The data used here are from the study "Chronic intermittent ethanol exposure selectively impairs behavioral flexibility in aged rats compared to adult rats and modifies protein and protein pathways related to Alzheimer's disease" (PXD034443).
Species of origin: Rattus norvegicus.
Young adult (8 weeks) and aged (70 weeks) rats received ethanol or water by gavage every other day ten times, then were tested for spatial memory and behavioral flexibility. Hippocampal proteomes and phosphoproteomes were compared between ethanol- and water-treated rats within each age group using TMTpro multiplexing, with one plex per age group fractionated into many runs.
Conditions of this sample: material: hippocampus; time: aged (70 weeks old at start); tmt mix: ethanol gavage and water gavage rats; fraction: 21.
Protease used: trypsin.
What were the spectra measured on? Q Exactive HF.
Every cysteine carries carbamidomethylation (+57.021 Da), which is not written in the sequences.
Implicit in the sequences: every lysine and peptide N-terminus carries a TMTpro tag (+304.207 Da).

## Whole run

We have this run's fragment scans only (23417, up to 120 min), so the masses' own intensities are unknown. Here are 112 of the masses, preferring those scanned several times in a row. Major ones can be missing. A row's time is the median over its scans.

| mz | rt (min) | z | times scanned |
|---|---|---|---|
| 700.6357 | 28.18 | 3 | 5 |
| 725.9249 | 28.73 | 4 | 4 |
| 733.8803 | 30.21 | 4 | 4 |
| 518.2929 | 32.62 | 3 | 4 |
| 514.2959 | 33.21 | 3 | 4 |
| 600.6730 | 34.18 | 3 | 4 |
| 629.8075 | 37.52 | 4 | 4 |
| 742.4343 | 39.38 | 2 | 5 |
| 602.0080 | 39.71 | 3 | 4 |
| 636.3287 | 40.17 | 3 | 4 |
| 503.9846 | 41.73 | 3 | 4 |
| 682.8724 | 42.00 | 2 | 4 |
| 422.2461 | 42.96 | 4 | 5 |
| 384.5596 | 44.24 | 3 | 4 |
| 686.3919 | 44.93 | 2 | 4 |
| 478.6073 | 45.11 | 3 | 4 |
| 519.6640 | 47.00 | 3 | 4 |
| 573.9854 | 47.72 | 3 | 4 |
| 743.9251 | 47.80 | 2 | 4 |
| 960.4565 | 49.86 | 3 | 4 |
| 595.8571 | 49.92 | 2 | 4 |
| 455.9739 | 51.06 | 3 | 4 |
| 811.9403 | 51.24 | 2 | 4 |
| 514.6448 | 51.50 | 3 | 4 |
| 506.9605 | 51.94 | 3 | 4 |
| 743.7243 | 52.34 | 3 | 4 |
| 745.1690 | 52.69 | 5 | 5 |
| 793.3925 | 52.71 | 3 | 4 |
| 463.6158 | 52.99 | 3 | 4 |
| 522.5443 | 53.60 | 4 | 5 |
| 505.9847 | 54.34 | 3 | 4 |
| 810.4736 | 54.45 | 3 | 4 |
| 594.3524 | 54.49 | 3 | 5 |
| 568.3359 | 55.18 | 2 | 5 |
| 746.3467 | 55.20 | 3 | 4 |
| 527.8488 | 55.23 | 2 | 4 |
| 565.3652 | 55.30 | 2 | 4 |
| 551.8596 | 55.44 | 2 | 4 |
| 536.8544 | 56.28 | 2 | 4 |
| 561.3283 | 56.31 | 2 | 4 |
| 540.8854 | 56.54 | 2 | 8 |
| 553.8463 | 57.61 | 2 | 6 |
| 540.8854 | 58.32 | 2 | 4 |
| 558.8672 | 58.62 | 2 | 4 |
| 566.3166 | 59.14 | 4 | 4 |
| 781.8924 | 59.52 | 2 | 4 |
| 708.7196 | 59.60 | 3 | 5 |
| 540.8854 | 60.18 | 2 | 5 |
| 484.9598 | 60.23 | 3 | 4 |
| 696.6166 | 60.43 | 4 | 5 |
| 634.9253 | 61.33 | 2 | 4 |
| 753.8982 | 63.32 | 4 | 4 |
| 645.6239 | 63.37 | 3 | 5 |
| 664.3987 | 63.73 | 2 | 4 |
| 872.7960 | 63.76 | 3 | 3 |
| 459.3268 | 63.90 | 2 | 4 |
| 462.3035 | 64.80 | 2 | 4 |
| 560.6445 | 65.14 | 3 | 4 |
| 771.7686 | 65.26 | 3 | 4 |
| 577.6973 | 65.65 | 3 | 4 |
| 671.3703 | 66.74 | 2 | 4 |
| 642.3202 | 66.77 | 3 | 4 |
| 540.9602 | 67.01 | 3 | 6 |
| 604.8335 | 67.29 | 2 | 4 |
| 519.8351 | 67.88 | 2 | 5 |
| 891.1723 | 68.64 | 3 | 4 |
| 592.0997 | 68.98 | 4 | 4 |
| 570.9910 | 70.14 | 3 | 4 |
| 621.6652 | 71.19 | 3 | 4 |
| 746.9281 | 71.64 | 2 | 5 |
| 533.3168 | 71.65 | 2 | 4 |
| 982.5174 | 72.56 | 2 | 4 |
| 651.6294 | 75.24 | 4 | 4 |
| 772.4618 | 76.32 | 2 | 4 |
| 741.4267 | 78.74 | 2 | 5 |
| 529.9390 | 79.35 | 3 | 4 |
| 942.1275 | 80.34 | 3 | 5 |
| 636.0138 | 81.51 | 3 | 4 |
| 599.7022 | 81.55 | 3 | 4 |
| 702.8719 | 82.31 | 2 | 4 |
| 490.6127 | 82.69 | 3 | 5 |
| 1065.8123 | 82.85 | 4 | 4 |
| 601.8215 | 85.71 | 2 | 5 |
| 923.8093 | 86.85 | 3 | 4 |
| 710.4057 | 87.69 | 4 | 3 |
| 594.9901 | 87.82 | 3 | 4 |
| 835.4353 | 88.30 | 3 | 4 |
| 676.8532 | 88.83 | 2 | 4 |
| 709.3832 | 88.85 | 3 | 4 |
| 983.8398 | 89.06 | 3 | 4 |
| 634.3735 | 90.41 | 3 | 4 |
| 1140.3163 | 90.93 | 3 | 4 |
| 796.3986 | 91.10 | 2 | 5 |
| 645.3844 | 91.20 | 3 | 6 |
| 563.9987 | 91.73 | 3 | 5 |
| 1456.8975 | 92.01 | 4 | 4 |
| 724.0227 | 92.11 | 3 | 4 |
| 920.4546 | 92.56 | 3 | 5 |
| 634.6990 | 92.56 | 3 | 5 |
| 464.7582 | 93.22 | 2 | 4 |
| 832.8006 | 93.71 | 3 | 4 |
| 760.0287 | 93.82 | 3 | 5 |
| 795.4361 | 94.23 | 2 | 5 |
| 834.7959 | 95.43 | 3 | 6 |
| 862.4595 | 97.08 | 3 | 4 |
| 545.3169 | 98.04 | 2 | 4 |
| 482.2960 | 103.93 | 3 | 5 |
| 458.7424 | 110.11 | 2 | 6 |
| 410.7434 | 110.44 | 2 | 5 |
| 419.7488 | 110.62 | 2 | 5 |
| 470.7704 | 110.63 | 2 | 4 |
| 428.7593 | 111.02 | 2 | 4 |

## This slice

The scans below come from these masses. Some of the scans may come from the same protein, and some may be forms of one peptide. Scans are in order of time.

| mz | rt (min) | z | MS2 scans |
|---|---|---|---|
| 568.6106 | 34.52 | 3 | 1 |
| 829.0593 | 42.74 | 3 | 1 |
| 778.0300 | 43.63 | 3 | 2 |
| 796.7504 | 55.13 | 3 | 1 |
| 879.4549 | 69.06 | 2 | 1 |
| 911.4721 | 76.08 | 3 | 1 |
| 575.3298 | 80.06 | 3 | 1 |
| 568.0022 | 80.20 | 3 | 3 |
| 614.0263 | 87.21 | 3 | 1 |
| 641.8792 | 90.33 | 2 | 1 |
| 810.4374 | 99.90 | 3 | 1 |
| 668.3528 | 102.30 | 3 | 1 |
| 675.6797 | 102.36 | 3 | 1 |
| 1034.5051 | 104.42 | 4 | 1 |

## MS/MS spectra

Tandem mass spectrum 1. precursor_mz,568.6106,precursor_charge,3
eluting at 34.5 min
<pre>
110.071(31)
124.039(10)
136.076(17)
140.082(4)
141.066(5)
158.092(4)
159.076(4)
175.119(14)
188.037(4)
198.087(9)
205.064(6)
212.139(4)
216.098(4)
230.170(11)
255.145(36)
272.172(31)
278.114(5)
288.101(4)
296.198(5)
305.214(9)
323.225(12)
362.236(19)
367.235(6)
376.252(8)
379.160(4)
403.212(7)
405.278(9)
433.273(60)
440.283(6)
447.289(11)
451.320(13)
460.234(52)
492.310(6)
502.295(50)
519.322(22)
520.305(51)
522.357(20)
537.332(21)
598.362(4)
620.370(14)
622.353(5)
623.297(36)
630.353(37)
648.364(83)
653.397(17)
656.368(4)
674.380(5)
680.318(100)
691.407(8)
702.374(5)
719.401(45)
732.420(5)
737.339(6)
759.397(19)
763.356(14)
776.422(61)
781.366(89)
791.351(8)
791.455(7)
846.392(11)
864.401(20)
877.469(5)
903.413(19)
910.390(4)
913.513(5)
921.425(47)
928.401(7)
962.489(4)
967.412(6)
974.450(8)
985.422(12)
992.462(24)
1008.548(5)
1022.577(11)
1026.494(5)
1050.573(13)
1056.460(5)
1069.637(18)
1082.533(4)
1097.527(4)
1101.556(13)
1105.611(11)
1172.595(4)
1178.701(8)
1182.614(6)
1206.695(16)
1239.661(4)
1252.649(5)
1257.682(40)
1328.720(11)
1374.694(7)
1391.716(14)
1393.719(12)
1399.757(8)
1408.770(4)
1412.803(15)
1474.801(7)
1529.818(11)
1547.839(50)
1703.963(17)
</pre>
Shortlist:
1. GASQAGM[+15.9949]TGYGMPR [99%]
Protein: Transgelin-2 (Tagln2, Q5XFX0) (or a close relative)
Peak identities:
136.076,imm. Y
141.066,int. AS-H2O
158.092,y1-NH3
159.076,int. AS
175.119,y1
198.087,int. SQ-H2O
205.064,int. GM[+15.9949]
216.098,int. SQ
255.145,y2-NH3
272.172,y2
278.114,int. GYG
305.214,intact tag
362.236,b1
379.160,int. TGYG
403.212,y3
405.278,a2
433.273,b2
460.234,y4
492.310,a3
502.295,b3-H2O
520.305,b3
620.370,a4
623.297,y5
630.353,b4-H2O
648.364,b4
680.318,y6
691.407,a5
702.374,b5-NH3
719.401,b5
759.397,b6-NH3
763.356,y7-H2O
776.422,b6
781.366,y7
864.401,y8-CH4SO
910.390,y8-H2O
921.425,y9-CH4SO
928.401,y8
967.412,y9-H2O
985.422,y9
992.462,y10-CH4SO
1056.460,y10

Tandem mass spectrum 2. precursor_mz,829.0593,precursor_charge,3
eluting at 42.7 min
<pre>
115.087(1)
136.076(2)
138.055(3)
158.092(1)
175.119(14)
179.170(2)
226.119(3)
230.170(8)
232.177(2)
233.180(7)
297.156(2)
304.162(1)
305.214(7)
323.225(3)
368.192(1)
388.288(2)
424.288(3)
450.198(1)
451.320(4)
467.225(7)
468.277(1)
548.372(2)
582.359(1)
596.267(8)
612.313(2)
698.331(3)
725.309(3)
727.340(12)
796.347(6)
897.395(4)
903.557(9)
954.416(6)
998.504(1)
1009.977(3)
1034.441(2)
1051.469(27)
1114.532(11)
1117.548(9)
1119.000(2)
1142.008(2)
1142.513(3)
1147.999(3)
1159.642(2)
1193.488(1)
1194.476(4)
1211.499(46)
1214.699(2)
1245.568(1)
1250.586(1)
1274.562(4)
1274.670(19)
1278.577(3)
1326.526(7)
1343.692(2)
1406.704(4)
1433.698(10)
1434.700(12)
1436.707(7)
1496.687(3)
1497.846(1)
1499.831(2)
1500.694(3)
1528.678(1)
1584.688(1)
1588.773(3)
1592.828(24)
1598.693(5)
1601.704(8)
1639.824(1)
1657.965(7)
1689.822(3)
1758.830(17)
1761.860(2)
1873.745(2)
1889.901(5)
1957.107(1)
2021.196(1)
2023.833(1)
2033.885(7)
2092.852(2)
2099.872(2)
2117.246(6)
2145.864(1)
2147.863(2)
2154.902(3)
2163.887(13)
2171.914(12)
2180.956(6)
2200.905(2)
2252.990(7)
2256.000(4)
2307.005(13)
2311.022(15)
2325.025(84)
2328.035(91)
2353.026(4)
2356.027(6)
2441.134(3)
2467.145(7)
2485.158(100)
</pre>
Shortlist:
1. FCN[+0.9840]KDCPGTAEEYER [99%]
Protein: Cytoplasmic FMR1-interacting protein (Cyfip2, A0A0G2JT63)
Peak identities:
136.076,imm. Y
158.092,y1-NH3
175.119,y1
304.162,y2
305.214,intact tag
424.288,a1
450.198,y3-NH3
467.225,y3
596.267,y4
612.313,b2
725.309,y5
727.340,b3
796.347,y6
897.395,y7
954.416,y8
1009.977,b12++
1034.441,y9-NH3
1051.469,y9
1159.642,b4
1193.488,y10-H2O
1194.476,y10-NH3
1211.499,y10
1274.670,b5
1326.526,y11
1406.704,a6
1434.700,b6
1588.773,b8
1689.822,b9
1758.830,y12
1889.901,b11
2033.885,y14
2485.158,parent

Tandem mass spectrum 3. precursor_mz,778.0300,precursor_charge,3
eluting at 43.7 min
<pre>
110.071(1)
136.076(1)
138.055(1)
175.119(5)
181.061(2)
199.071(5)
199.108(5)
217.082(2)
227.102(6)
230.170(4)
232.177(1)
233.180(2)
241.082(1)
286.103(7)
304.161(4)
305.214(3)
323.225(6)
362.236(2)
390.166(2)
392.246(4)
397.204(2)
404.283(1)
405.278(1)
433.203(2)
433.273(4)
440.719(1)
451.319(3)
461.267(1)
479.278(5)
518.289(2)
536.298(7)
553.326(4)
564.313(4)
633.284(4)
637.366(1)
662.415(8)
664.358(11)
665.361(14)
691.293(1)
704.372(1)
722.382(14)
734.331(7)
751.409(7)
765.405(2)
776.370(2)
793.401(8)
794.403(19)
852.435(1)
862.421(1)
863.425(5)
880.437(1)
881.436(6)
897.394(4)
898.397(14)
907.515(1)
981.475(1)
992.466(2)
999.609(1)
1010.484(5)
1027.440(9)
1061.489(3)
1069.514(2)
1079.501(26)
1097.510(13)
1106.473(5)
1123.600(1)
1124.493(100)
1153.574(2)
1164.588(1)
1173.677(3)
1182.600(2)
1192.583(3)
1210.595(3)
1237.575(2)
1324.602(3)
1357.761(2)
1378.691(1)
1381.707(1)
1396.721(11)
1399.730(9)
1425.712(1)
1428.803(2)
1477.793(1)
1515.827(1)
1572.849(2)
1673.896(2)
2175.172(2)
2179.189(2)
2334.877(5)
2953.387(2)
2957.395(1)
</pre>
Shortlist:
1. SSGQESESIPEYTAEEER [99%]
Protein: Protein prune homolog 2 (Prune2, Q5BJR4)
Peak identities:
136.076,imm. Y
175.119,y1
304.161,y2
305.214,intact tag
390.166,int. PEY
392.246,b1
433.203,y3
461.267,b2-H2O
479.278,b2
518.289,b3-H2O
536.298,b3
633.284,y5
664.358,b4
691.293,int. PEYTAE
734.331,y6
765.405,a5
776.370,b5-NH3
793.401,b5
852.435,a6
862.421,b6-H2O
880.437,b6
897.394,y7
1106.473,y9-NH3

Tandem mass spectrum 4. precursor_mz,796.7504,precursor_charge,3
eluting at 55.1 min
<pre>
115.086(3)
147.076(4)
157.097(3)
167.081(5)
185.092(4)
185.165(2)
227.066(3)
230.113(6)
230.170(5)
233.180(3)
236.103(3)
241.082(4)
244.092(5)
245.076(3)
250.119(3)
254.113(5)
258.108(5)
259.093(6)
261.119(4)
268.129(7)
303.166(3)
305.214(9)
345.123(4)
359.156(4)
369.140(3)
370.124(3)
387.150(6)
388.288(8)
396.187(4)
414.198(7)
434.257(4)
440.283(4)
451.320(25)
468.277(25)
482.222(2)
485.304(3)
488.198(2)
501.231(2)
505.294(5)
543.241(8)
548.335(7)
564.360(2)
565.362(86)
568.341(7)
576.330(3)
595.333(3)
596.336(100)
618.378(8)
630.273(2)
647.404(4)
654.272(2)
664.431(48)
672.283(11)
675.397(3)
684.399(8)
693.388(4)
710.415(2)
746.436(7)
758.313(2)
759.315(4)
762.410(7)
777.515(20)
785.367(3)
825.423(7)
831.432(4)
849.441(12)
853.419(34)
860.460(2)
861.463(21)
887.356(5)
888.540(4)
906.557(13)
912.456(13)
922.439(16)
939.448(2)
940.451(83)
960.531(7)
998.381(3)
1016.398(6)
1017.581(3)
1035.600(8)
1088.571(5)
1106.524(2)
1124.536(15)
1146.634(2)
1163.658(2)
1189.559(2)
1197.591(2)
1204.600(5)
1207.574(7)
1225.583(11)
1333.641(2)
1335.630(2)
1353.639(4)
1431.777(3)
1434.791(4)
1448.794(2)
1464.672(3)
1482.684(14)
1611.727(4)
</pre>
Shortlist:
1. YQPCSPSTQEELVNK [99%]
Protein: Elongation factor G, mitochondrial (Gfm1, Q07803)
Peak identities:
157.097,int. SP-CO
167.081,int. SP-H2O
185.092,int. SP
230.113,int. TQ
241.082,int. EE-H2O
258.108,int. QE
259.093,int. EE
305.214,intact tag
345.123,int. PCS
359.156,int. TQE
369.140,int. QEE-H2O
387.150,int. QEE
414.198,int. PSTQ
440.283,a1
451.320,y1
468.277,b1
488.198,int. TQEE
543.241,int. PSTQE
548.335,y2-NH3
565.362,y2
568.341,a2
596.336,b2
647.404,y3-NH3
664.431,y3
672.283,int. PSTQEE
693.388,b3
777.515,y4
825.423,a4
853.419,b4
888.540,y5-H2O
906.557,y5
912.456,a5
922.439,b5-H2O
940.451,b5
1017.581,y6-H2O
1035.600,y6
1106.524,b7-H2O
1124.536,b7
1146.634,y7-NH3
1163.658,y7
1197.591,a8
1207.574,b8-H2O
1225.583,b8
1335.630,b9-H2O
1353.639,b9
1448.794,y10
1464.672,b10-H2O
1482.684,b10
1611.727,b11

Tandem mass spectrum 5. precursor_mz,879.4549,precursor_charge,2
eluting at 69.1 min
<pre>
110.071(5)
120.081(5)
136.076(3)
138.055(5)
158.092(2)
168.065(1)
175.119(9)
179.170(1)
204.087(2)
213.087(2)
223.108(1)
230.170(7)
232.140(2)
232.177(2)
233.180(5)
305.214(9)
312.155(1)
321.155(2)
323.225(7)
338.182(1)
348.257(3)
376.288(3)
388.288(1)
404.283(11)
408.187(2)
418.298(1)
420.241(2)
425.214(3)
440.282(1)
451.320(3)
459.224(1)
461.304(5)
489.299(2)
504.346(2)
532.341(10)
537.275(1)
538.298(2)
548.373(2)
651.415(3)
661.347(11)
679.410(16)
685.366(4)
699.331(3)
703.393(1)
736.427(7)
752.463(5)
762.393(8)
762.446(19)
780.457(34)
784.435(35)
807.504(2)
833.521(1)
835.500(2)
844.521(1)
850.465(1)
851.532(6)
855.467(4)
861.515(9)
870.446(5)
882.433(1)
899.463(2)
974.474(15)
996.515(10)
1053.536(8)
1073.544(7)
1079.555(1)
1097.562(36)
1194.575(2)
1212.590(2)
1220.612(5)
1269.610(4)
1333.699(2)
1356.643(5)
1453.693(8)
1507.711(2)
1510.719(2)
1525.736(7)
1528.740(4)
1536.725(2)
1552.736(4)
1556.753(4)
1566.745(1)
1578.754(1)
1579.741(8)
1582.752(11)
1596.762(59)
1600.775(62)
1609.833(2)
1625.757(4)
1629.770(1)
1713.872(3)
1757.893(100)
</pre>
Shortlist:
1. PSGDTPDVFISYR [99%]
Protein: NAD(+) hydrolase SARM1 (Sarm1, D3ZUM2)
Peak identities:
120.081,imm. F
136.076,imm. Y
158.092,y1-NH3
175.119,y1
305.214,intact tag
312.155,int. PDV
321.155,y2-NH3
338.182,y2
408.187,y3-NH3
425.214,y3
459.224,int. PDVF
461.304,a2
489.299,b2
538.298,y4
661.347,b4
685.366,y5
762.393,b5
784.435,y6
870.446,parent-H2O++
882.433,y7-NH3
899.463,y7
974.474,b7
996.515,y8
1073.544,b8
1079.555,y9-H2O
1097.562,y9
1194.575,y10-H2O
1212.590,y10
1220.612,b9
1269.610,y11
1333.699,b10
1356.643,y12
1757.893,parent

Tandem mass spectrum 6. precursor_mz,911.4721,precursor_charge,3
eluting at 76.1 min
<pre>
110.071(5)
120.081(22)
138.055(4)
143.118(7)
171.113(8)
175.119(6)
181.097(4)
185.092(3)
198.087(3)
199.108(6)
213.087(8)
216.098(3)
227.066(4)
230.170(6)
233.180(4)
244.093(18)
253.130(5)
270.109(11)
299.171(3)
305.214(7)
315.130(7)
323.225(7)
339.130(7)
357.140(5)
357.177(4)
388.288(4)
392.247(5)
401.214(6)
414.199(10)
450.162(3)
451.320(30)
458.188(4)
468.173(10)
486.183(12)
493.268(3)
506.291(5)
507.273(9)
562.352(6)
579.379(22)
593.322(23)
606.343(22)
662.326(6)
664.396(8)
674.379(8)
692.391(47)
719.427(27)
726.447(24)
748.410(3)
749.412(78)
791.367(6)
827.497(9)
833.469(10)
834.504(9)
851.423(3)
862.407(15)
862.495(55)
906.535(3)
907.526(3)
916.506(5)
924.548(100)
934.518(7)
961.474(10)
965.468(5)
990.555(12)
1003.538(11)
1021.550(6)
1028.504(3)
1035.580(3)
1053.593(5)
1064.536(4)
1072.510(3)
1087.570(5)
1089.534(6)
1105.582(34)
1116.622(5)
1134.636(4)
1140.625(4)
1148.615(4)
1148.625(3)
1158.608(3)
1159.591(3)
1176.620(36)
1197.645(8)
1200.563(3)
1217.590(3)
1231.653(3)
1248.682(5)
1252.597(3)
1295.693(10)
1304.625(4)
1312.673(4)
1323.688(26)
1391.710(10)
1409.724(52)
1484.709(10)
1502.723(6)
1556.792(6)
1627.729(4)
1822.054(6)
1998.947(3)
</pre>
Shortlist:
1. SNSVGIQDAFPDGSEPTFQK [99%]
Protein: AT-rich interaction domain 1A (Arid1a, D4A3E3)
Peak identities:
120.081,imm. F
143.118,int. GI-CO
171.113,int. GI
181.097,int. PT-H2O
185.092,int. PD-CO
199.108,int. PT
213.087,int. PD
216.098,int. QD-CO
244.093,int. QD
270.109,int. PDG
299.171,int. GIQ
305.214,intact tag
315.130,int. QDA
357.140,int. PDGS
357.177,int. IQD
392.247,b1
414.199,int. GIQD
451.320,y1
486.183,int. PDGSE
506.291,b2
562.352,y2-NH3
579.379,y2
593.322,b3
664.396,a4
674.379,b4-H2O
692.391,b4
726.447,y3
749.412,b5
827.497,y4
834.504,a6
862.495,b6
906.535,y5-H2O
907.526,y5-NH3
924.548,y5
990.555,b7
1035.580,y6-H2O
1053.593,y6
1087.570,b8-H2O
1105.582,b8
1140.625,y7
1148.625,a9
1158.608,b9-H2O
1159.591,b9-NH3
1176.620,b9
1197.645,y8
1295.693,a10
1312.673,y9
1323.688,b10
1391.710,y10-H2O
1409.724,y10
1556.792,y11

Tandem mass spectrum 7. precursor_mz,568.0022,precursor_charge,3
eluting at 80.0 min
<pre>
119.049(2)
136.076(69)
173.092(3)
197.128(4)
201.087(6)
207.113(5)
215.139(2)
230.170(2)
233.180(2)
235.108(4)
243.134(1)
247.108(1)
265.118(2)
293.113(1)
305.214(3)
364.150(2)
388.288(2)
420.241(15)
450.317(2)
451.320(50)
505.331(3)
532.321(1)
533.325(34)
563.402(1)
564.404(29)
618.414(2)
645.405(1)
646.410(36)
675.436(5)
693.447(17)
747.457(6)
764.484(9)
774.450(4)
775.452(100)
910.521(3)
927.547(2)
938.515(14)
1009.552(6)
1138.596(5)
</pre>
Shortlist:
1. DIIEYAELK [99%]
Protein: Cytoplasmic FMR1-interacting protein (Cyfip2, A0A0G2JT63)
Peak identities:
136.076,imm. Y
173.092,int. AE-CO
201.087,int. AE
207.113,int. YA-CO
215.139,int. IE-CO
235.108,int. YA
243.134,int. IE
265.118,int. EY-CO
293.113,int. EY
305.214,intact tag
364.150,int. EYA
420.241,b1
451.320,y1
505.331,a2
533.325,b2
564.404,y2
618.414,a3
646.410,b3
675.436,y3-H2O
693.447,y3
747.457,y4-NH3
764.484,y4
775.452,b4
910.521,y5-NH3
927.547,y5
938.515,b5
1009.552,b6
1138.596,b7

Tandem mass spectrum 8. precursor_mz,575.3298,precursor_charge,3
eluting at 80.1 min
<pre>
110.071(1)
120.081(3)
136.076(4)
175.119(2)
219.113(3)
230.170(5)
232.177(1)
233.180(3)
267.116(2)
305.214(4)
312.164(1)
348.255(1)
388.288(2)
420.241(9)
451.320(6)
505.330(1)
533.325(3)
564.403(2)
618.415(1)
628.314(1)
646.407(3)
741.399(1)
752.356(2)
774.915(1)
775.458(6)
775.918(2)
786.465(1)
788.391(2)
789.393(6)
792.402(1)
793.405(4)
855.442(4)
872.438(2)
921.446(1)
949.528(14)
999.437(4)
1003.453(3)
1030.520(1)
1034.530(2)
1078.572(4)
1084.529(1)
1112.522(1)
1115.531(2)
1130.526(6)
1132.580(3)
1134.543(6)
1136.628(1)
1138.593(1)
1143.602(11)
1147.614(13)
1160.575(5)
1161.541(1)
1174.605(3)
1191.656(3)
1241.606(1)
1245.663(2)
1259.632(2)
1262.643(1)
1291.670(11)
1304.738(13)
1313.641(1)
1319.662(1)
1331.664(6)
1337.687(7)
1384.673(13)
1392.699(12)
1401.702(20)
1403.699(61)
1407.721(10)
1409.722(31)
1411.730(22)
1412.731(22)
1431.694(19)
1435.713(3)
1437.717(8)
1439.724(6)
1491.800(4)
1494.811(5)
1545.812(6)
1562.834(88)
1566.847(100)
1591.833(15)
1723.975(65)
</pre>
Shortlist:
1. DIIEYAELK with a sodium ion in place of a proton (+21.982 Da); the site is not settled [40%]
Protein: Cytoplasmic FMR1-interacting protein (Cyfip2, A0A0G2JT63), if the peptide is right
Peak identities:
136.076,imm. Y
305.214,intact tag
420.241,b1
451.320,y1
505.330,a2
533.325,b2
564.403,y2
618.415,a3
646.407,b3
775.458,b4
786.465,y4
949.528,y5
1078.572,y6
1132.580,a7
1160.575,b7
1191.656,y7
1304.738,y8
1723.975,parent

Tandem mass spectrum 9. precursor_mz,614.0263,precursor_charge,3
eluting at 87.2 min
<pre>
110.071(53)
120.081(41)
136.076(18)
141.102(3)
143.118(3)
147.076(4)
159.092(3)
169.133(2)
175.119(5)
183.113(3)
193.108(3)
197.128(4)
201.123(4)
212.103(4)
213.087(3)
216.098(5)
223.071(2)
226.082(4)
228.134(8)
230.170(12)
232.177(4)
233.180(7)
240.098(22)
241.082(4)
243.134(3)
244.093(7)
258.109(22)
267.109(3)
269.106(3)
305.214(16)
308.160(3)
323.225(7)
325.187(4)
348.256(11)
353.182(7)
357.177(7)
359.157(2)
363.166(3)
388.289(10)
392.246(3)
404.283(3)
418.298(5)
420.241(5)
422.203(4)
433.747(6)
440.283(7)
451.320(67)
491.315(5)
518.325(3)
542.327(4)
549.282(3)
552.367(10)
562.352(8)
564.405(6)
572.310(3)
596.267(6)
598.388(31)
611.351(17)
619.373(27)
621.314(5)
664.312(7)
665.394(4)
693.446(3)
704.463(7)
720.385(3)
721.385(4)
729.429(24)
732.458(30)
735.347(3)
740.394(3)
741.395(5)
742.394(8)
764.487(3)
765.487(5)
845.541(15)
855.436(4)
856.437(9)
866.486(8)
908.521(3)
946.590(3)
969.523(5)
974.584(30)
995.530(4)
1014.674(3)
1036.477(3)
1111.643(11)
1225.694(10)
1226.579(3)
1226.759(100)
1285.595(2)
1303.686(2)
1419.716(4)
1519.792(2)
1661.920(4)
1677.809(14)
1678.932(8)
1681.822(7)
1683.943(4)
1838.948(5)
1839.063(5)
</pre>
Shortlist:
1. SVAGILEHMFK [99%]
Protein: NAD(+) hydrolase SARM1 (Sarm1, D3ZUM2)
Peak identities:
110.071,imm. H
120.081,imm. F
228.134,int. VAG
243.134,int. LE
267.109,int. EH
269.106,int. HM
305.214,intact tag
392.246,b1
433.747,y4++
451.320,y1
491.315,b2
562.352,b3
598.388,y2
611.351,y7++
619.373,b4
704.463,a5
729.429,y3
732.458,b5
845.541,b6
866.486,y4
946.590,a7
974.584,b7
995.530,y5
1111.643,b8

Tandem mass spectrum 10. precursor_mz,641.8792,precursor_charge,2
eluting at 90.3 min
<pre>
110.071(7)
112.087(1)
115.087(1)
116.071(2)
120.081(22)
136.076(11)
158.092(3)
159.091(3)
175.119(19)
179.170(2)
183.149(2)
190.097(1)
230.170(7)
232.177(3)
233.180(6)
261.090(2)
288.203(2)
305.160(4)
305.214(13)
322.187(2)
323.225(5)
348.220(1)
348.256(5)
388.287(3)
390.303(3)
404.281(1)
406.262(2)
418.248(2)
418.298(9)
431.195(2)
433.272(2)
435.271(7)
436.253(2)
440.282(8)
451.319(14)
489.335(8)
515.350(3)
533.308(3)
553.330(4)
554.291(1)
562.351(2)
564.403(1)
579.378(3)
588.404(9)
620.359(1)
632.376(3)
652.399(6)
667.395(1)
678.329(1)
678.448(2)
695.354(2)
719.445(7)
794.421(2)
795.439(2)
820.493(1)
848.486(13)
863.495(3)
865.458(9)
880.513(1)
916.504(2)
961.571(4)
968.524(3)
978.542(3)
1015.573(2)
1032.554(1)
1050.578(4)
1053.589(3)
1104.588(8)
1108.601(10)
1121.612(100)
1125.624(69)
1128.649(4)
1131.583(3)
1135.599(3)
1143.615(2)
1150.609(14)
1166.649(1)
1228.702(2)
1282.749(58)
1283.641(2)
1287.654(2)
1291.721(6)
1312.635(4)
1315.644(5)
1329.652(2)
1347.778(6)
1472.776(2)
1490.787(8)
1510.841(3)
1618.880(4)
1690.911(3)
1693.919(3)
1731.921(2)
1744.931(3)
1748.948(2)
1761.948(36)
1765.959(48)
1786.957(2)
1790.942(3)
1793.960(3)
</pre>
Shortlist:
1. IAVMELFR [99%]
Protein: DNA damage-binding protein 1 (Ddb1, Q9ESW0)
Peak identities:
112.087,imm. R-NH3
120.081,imm. F
158.092,y1-NH3
175.119,y1
305.160,y2-NH3
305.214,intact tag
322.187,y2
390.303,a1
418.248,y3-NH3
418.298,b1
435.271,y3
489.335,b2
588.404,b3
678.329,y5-NH3
695.354,y5
719.445,b4
794.421,y6
820.493,a5
848.486,b5
865.458,y7
961.571,b6
1282.749,parent

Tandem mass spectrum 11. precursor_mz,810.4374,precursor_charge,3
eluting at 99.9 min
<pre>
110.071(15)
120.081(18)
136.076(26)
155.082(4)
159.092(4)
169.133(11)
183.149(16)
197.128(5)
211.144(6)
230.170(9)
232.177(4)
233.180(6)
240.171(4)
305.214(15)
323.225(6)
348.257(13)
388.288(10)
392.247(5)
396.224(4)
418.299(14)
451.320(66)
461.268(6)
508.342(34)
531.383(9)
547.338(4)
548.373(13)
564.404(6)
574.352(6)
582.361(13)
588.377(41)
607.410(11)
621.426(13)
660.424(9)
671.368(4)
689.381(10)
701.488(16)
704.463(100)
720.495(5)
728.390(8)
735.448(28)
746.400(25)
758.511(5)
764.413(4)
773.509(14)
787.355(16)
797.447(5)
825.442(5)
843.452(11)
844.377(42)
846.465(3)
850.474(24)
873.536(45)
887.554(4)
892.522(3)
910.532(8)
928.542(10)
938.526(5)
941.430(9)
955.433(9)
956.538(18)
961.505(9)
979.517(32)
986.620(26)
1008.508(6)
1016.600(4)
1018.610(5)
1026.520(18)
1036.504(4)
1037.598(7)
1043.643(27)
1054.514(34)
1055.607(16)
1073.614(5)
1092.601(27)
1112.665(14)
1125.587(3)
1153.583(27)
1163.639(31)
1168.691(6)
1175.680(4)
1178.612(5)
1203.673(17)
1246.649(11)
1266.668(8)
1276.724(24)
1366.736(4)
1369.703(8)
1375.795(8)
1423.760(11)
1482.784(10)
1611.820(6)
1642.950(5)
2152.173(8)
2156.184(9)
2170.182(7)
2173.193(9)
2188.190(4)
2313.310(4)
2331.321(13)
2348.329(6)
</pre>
Shortlist:
1. SS[+79.9663]LDGPIVLAIEDFHK [95%]
Protein: Cytoplasmic FMR1-interacting protein (Cyfip2, A0A0G2JT63)
Peak identities:
110.071,imm. H
120.081,imm. F
155.082,int. GP
183.149,int. PI-CO
211.144,int. PI
305.214,intact tag
392.247,b1
451.320,y1
461.268,b2-H3PO4
574.352,b3-H3PO4
588.377,y2
689.381,b4-H3PO4
735.448,y3
746.400,b5-H3PO4
787.355,b4
843.452,b6-H3PO4
844.377,b5
850.474,y4
941.430,b6
956.538,b7-H3PO4
961.505,y5-H2O
979.517,y5
1026.520,a7
1036.504,b7-H2O
1054.514,b7
1055.607,b8-H3PO4
1092.601,y6
1125.587,a8
1153.583,b8
1163.639,y7
1168.691,b9-H3PO4
1266.668,b9
1276.724,y8
1375.795,y9
1642.950,y12

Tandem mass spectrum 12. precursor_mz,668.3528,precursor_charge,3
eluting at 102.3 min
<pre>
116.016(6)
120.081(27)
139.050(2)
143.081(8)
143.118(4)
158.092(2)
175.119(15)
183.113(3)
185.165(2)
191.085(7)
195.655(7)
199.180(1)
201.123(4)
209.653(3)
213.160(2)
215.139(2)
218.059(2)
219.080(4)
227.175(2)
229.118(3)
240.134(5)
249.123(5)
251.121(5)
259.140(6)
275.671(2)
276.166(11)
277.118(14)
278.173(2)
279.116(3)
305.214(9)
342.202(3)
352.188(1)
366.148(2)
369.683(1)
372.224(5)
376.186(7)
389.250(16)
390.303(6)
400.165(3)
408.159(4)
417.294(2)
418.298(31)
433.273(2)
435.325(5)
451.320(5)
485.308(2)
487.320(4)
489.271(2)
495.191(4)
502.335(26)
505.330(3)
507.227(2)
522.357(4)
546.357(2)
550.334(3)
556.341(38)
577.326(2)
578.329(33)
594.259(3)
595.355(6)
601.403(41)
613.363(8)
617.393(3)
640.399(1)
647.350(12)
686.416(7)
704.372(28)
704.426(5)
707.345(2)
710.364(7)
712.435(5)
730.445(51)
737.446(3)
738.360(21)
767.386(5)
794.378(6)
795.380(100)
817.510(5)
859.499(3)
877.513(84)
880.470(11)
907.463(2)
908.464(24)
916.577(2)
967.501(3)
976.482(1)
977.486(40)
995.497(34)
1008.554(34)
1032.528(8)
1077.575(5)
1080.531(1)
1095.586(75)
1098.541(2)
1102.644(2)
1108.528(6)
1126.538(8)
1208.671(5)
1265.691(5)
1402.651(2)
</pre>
Shortlist:
1. LCCGLSMFEVILTR [99%]
Protein: Cytoplasmic FMR1-interacting protein (Cyfip2, A0A0G2JT63)
Peak identities:
120.081,imm. F
158.092,y1-NH3
175.119,y1
183.113,int. LS-H2O
185.165,int. VI-CO
191.085,int. SM-CO
199.180,int. IL-CO
201.123,int. LS
213.160,int. VI
215.139,int. LT
218.059,int. CG
219.080,int. SM
227.175,int. IL
229.118,int. EV
249.123,int. FE-CO
251.121,int. MF-CO
259.140,y2-NH3
276.166,y2
277.118,int. FE
279.116,int. MF
305.214,intact tag
342.202,int. EVI
366.148,int. SMF
372.224,y3-NH3
376.186,int. FEV
389.250,y3
390.303,a1
408.159,int. MFE
418.298,b1
485.308,y4-NH3
489.271,int. FEVI
495.191,int. SMFE
502.335,y4
507.227,int. MFEV
550.334,a2
578.329,b2
601.403,y5
710.364,a3
712.435,y6-H2O
730.445,y6
738.360,b3
767.386,a4
795.380,b4
859.499,y7-H2O
877.513,y7
880.470,a5
908.464,b5
967.501,a6
977.486,b6-H2O
995.497,b6
1008.554,y8
1077.575,y9-H2O
1095.586,y9
1098.541,a7
1108.528,b7-H2O
1126.538,b7
1208.671,y10
1265.691,y11
1402.651,b9

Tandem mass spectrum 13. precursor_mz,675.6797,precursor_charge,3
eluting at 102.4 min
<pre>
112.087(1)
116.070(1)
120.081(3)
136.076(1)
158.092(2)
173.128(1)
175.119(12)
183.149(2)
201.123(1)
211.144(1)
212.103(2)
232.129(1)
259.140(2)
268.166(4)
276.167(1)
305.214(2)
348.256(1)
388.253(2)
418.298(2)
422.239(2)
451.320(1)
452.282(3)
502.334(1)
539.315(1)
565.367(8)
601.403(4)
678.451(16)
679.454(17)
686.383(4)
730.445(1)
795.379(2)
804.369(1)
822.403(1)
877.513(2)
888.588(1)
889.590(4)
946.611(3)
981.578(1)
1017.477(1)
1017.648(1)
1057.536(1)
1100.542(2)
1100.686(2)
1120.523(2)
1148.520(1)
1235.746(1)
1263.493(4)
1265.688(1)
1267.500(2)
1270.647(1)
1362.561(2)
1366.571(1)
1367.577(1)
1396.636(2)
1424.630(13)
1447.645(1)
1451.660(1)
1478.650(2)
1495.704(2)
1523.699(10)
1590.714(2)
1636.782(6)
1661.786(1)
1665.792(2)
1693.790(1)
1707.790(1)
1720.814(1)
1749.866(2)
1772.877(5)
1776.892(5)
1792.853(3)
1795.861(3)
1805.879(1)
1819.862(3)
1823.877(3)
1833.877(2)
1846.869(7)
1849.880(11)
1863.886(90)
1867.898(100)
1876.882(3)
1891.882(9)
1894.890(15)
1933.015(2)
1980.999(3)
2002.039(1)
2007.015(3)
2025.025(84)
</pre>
Shortlist: unidentified

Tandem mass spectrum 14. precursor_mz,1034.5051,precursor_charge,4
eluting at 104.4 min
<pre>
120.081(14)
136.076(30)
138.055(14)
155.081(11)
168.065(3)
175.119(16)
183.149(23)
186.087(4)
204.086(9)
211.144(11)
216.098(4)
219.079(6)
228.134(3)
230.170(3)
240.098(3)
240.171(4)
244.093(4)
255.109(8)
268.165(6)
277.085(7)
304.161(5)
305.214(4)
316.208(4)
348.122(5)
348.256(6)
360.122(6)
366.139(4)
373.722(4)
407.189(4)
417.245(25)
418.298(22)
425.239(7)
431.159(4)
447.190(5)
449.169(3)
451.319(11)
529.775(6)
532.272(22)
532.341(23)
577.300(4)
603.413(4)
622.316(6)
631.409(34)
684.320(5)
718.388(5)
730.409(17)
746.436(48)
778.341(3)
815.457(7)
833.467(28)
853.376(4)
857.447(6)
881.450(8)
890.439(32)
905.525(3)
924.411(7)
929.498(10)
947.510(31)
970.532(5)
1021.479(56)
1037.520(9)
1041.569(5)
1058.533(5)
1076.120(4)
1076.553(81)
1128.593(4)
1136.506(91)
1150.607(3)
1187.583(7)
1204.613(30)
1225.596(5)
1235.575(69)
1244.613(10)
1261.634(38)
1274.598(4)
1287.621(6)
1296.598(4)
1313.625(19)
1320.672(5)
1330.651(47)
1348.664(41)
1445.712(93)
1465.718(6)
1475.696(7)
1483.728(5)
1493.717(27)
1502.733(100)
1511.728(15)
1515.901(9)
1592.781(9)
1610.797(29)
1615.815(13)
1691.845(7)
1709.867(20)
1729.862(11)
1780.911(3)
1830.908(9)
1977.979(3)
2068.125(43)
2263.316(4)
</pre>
Shortlist:
1. LNVDSNEQGSYVVAM[+15.9949]ETFTNLGPIVDMCVVDLER [99%]
Protein: DNA damage-binding protein 1 (Ddb1, Q9ESW0)
Peak identities:
120.081,imm. F
136.076,imm. Y
155.081,int. GP
175.119,y1
183.149,int. PI-CO
186.087,int. QG
211.144,int. PI
216.098,int. TN
219.079,int. AM[+15.9949]
228.134,int. NL
244.093,int. NE
268.165,int. LGP
277.085,int. M[+15.9949]E
304.161,y2
305.214,intact tag
348.122,int. AM[+15.9949]E
407.189,int. GSYV
417.245,y3
418.298,b1
425.239,int. PIVD
447.190,int. VAM[+15.9949]E
449.169,int. AM[+15.9949]ET
532.272,y4
532.341,b2
603.413,a3
631.409,b3
730.409,y6
746.436,b4
815.457,b5-H2O
833.467,b5
890.439,y7
929.498,b6-H2O
947.510,b6
1021.479,y8
1058.533,b7-H2O
1076.553,b7
1136.506,y9
1187.583,b8-NH3
1204.613,b8
1235.575,y10
1244.613,b9-NH3
1261.634,b9
1320.672,a10
1330.651,b10-H2O
1348.664,b10
1445.712,y12
1483.728,a11
1493.717,b11-H2O
1502.733,y13
1511.728,b11
1592.781,b12-H2O
1610.797,b12
1615.815,y14
1691.845,b13-H2O
1709.867,b13
1729.862,y15
1780.911,b14
1830.908,y16
1977.979,y17

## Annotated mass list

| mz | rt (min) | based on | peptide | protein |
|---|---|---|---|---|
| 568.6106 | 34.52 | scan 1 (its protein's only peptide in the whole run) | GASQAGM[+15.9949]TGYGMPR | Tagln2 (or a close relative) (rests on one peptide) |
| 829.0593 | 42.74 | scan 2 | FCN[+0.9840]KDCPGTAEEYER | Cyfip2 |
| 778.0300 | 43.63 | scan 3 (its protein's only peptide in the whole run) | SSGQESESIPEYTAEEER | Prune2 (rests on one peptide) |
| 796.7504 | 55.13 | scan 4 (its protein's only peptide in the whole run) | YQPCSPSTQEELVNK | Gfm1 (rests on one peptide) |
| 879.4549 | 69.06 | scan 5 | PSGDTPDVFISYR | Sarm1 |
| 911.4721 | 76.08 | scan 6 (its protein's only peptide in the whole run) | SNSVGIQDAFPDGSEPTFQK | Arid1a (rests on one peptide) |
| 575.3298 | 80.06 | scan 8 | DIIEYAELK with a sodium ion in place of a proton (+21.982 Da) (unlocalised) (only a guess) | Cyfip2, if the peptide is right |
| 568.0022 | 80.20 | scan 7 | DIIEYAELK | Cyfip2 |
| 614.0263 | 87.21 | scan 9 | SVAGILEHMFK | Sarm1 |
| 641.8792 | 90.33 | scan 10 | IAVMELFR | Ddb1 |
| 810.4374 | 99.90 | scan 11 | SS[+79.9663]LDGPIVLAIEDFHK | Cyfip2 |
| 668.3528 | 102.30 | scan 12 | LCCGLSMFEVILTR | Cyfip2 |
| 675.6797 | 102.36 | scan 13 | unassigned | - |
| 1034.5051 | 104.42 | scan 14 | LNVDSNEQGSYVVAM[+15.9949]ETFTNLGPIVDMCVVDLER | Ddb1 |

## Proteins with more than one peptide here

- Scans 2, 7, 11 and 12: 4 peptides of Cytoplasmic FMR1-interacting protein (Cyfip2, A0A0G2JT63). These scans cover residues 422-436, 606-621, 1006-1014 and 1110-1123 of its 1278 residues. Scan 8 may belong here too.
- Scans 5 and 9: 2 peptides of NAD(+) hydrolase SARM1 (Sarm1, D3ZUM2). These scans cover residues 183-193 and 557-569 of its 724 residues.
- Scans 10 and 14: 2 peptides of DNA damage-binding protein 1 (Ddb1, Q9ESW0). These scans cover residues 61-68 and 336-369 of its 1140 residues.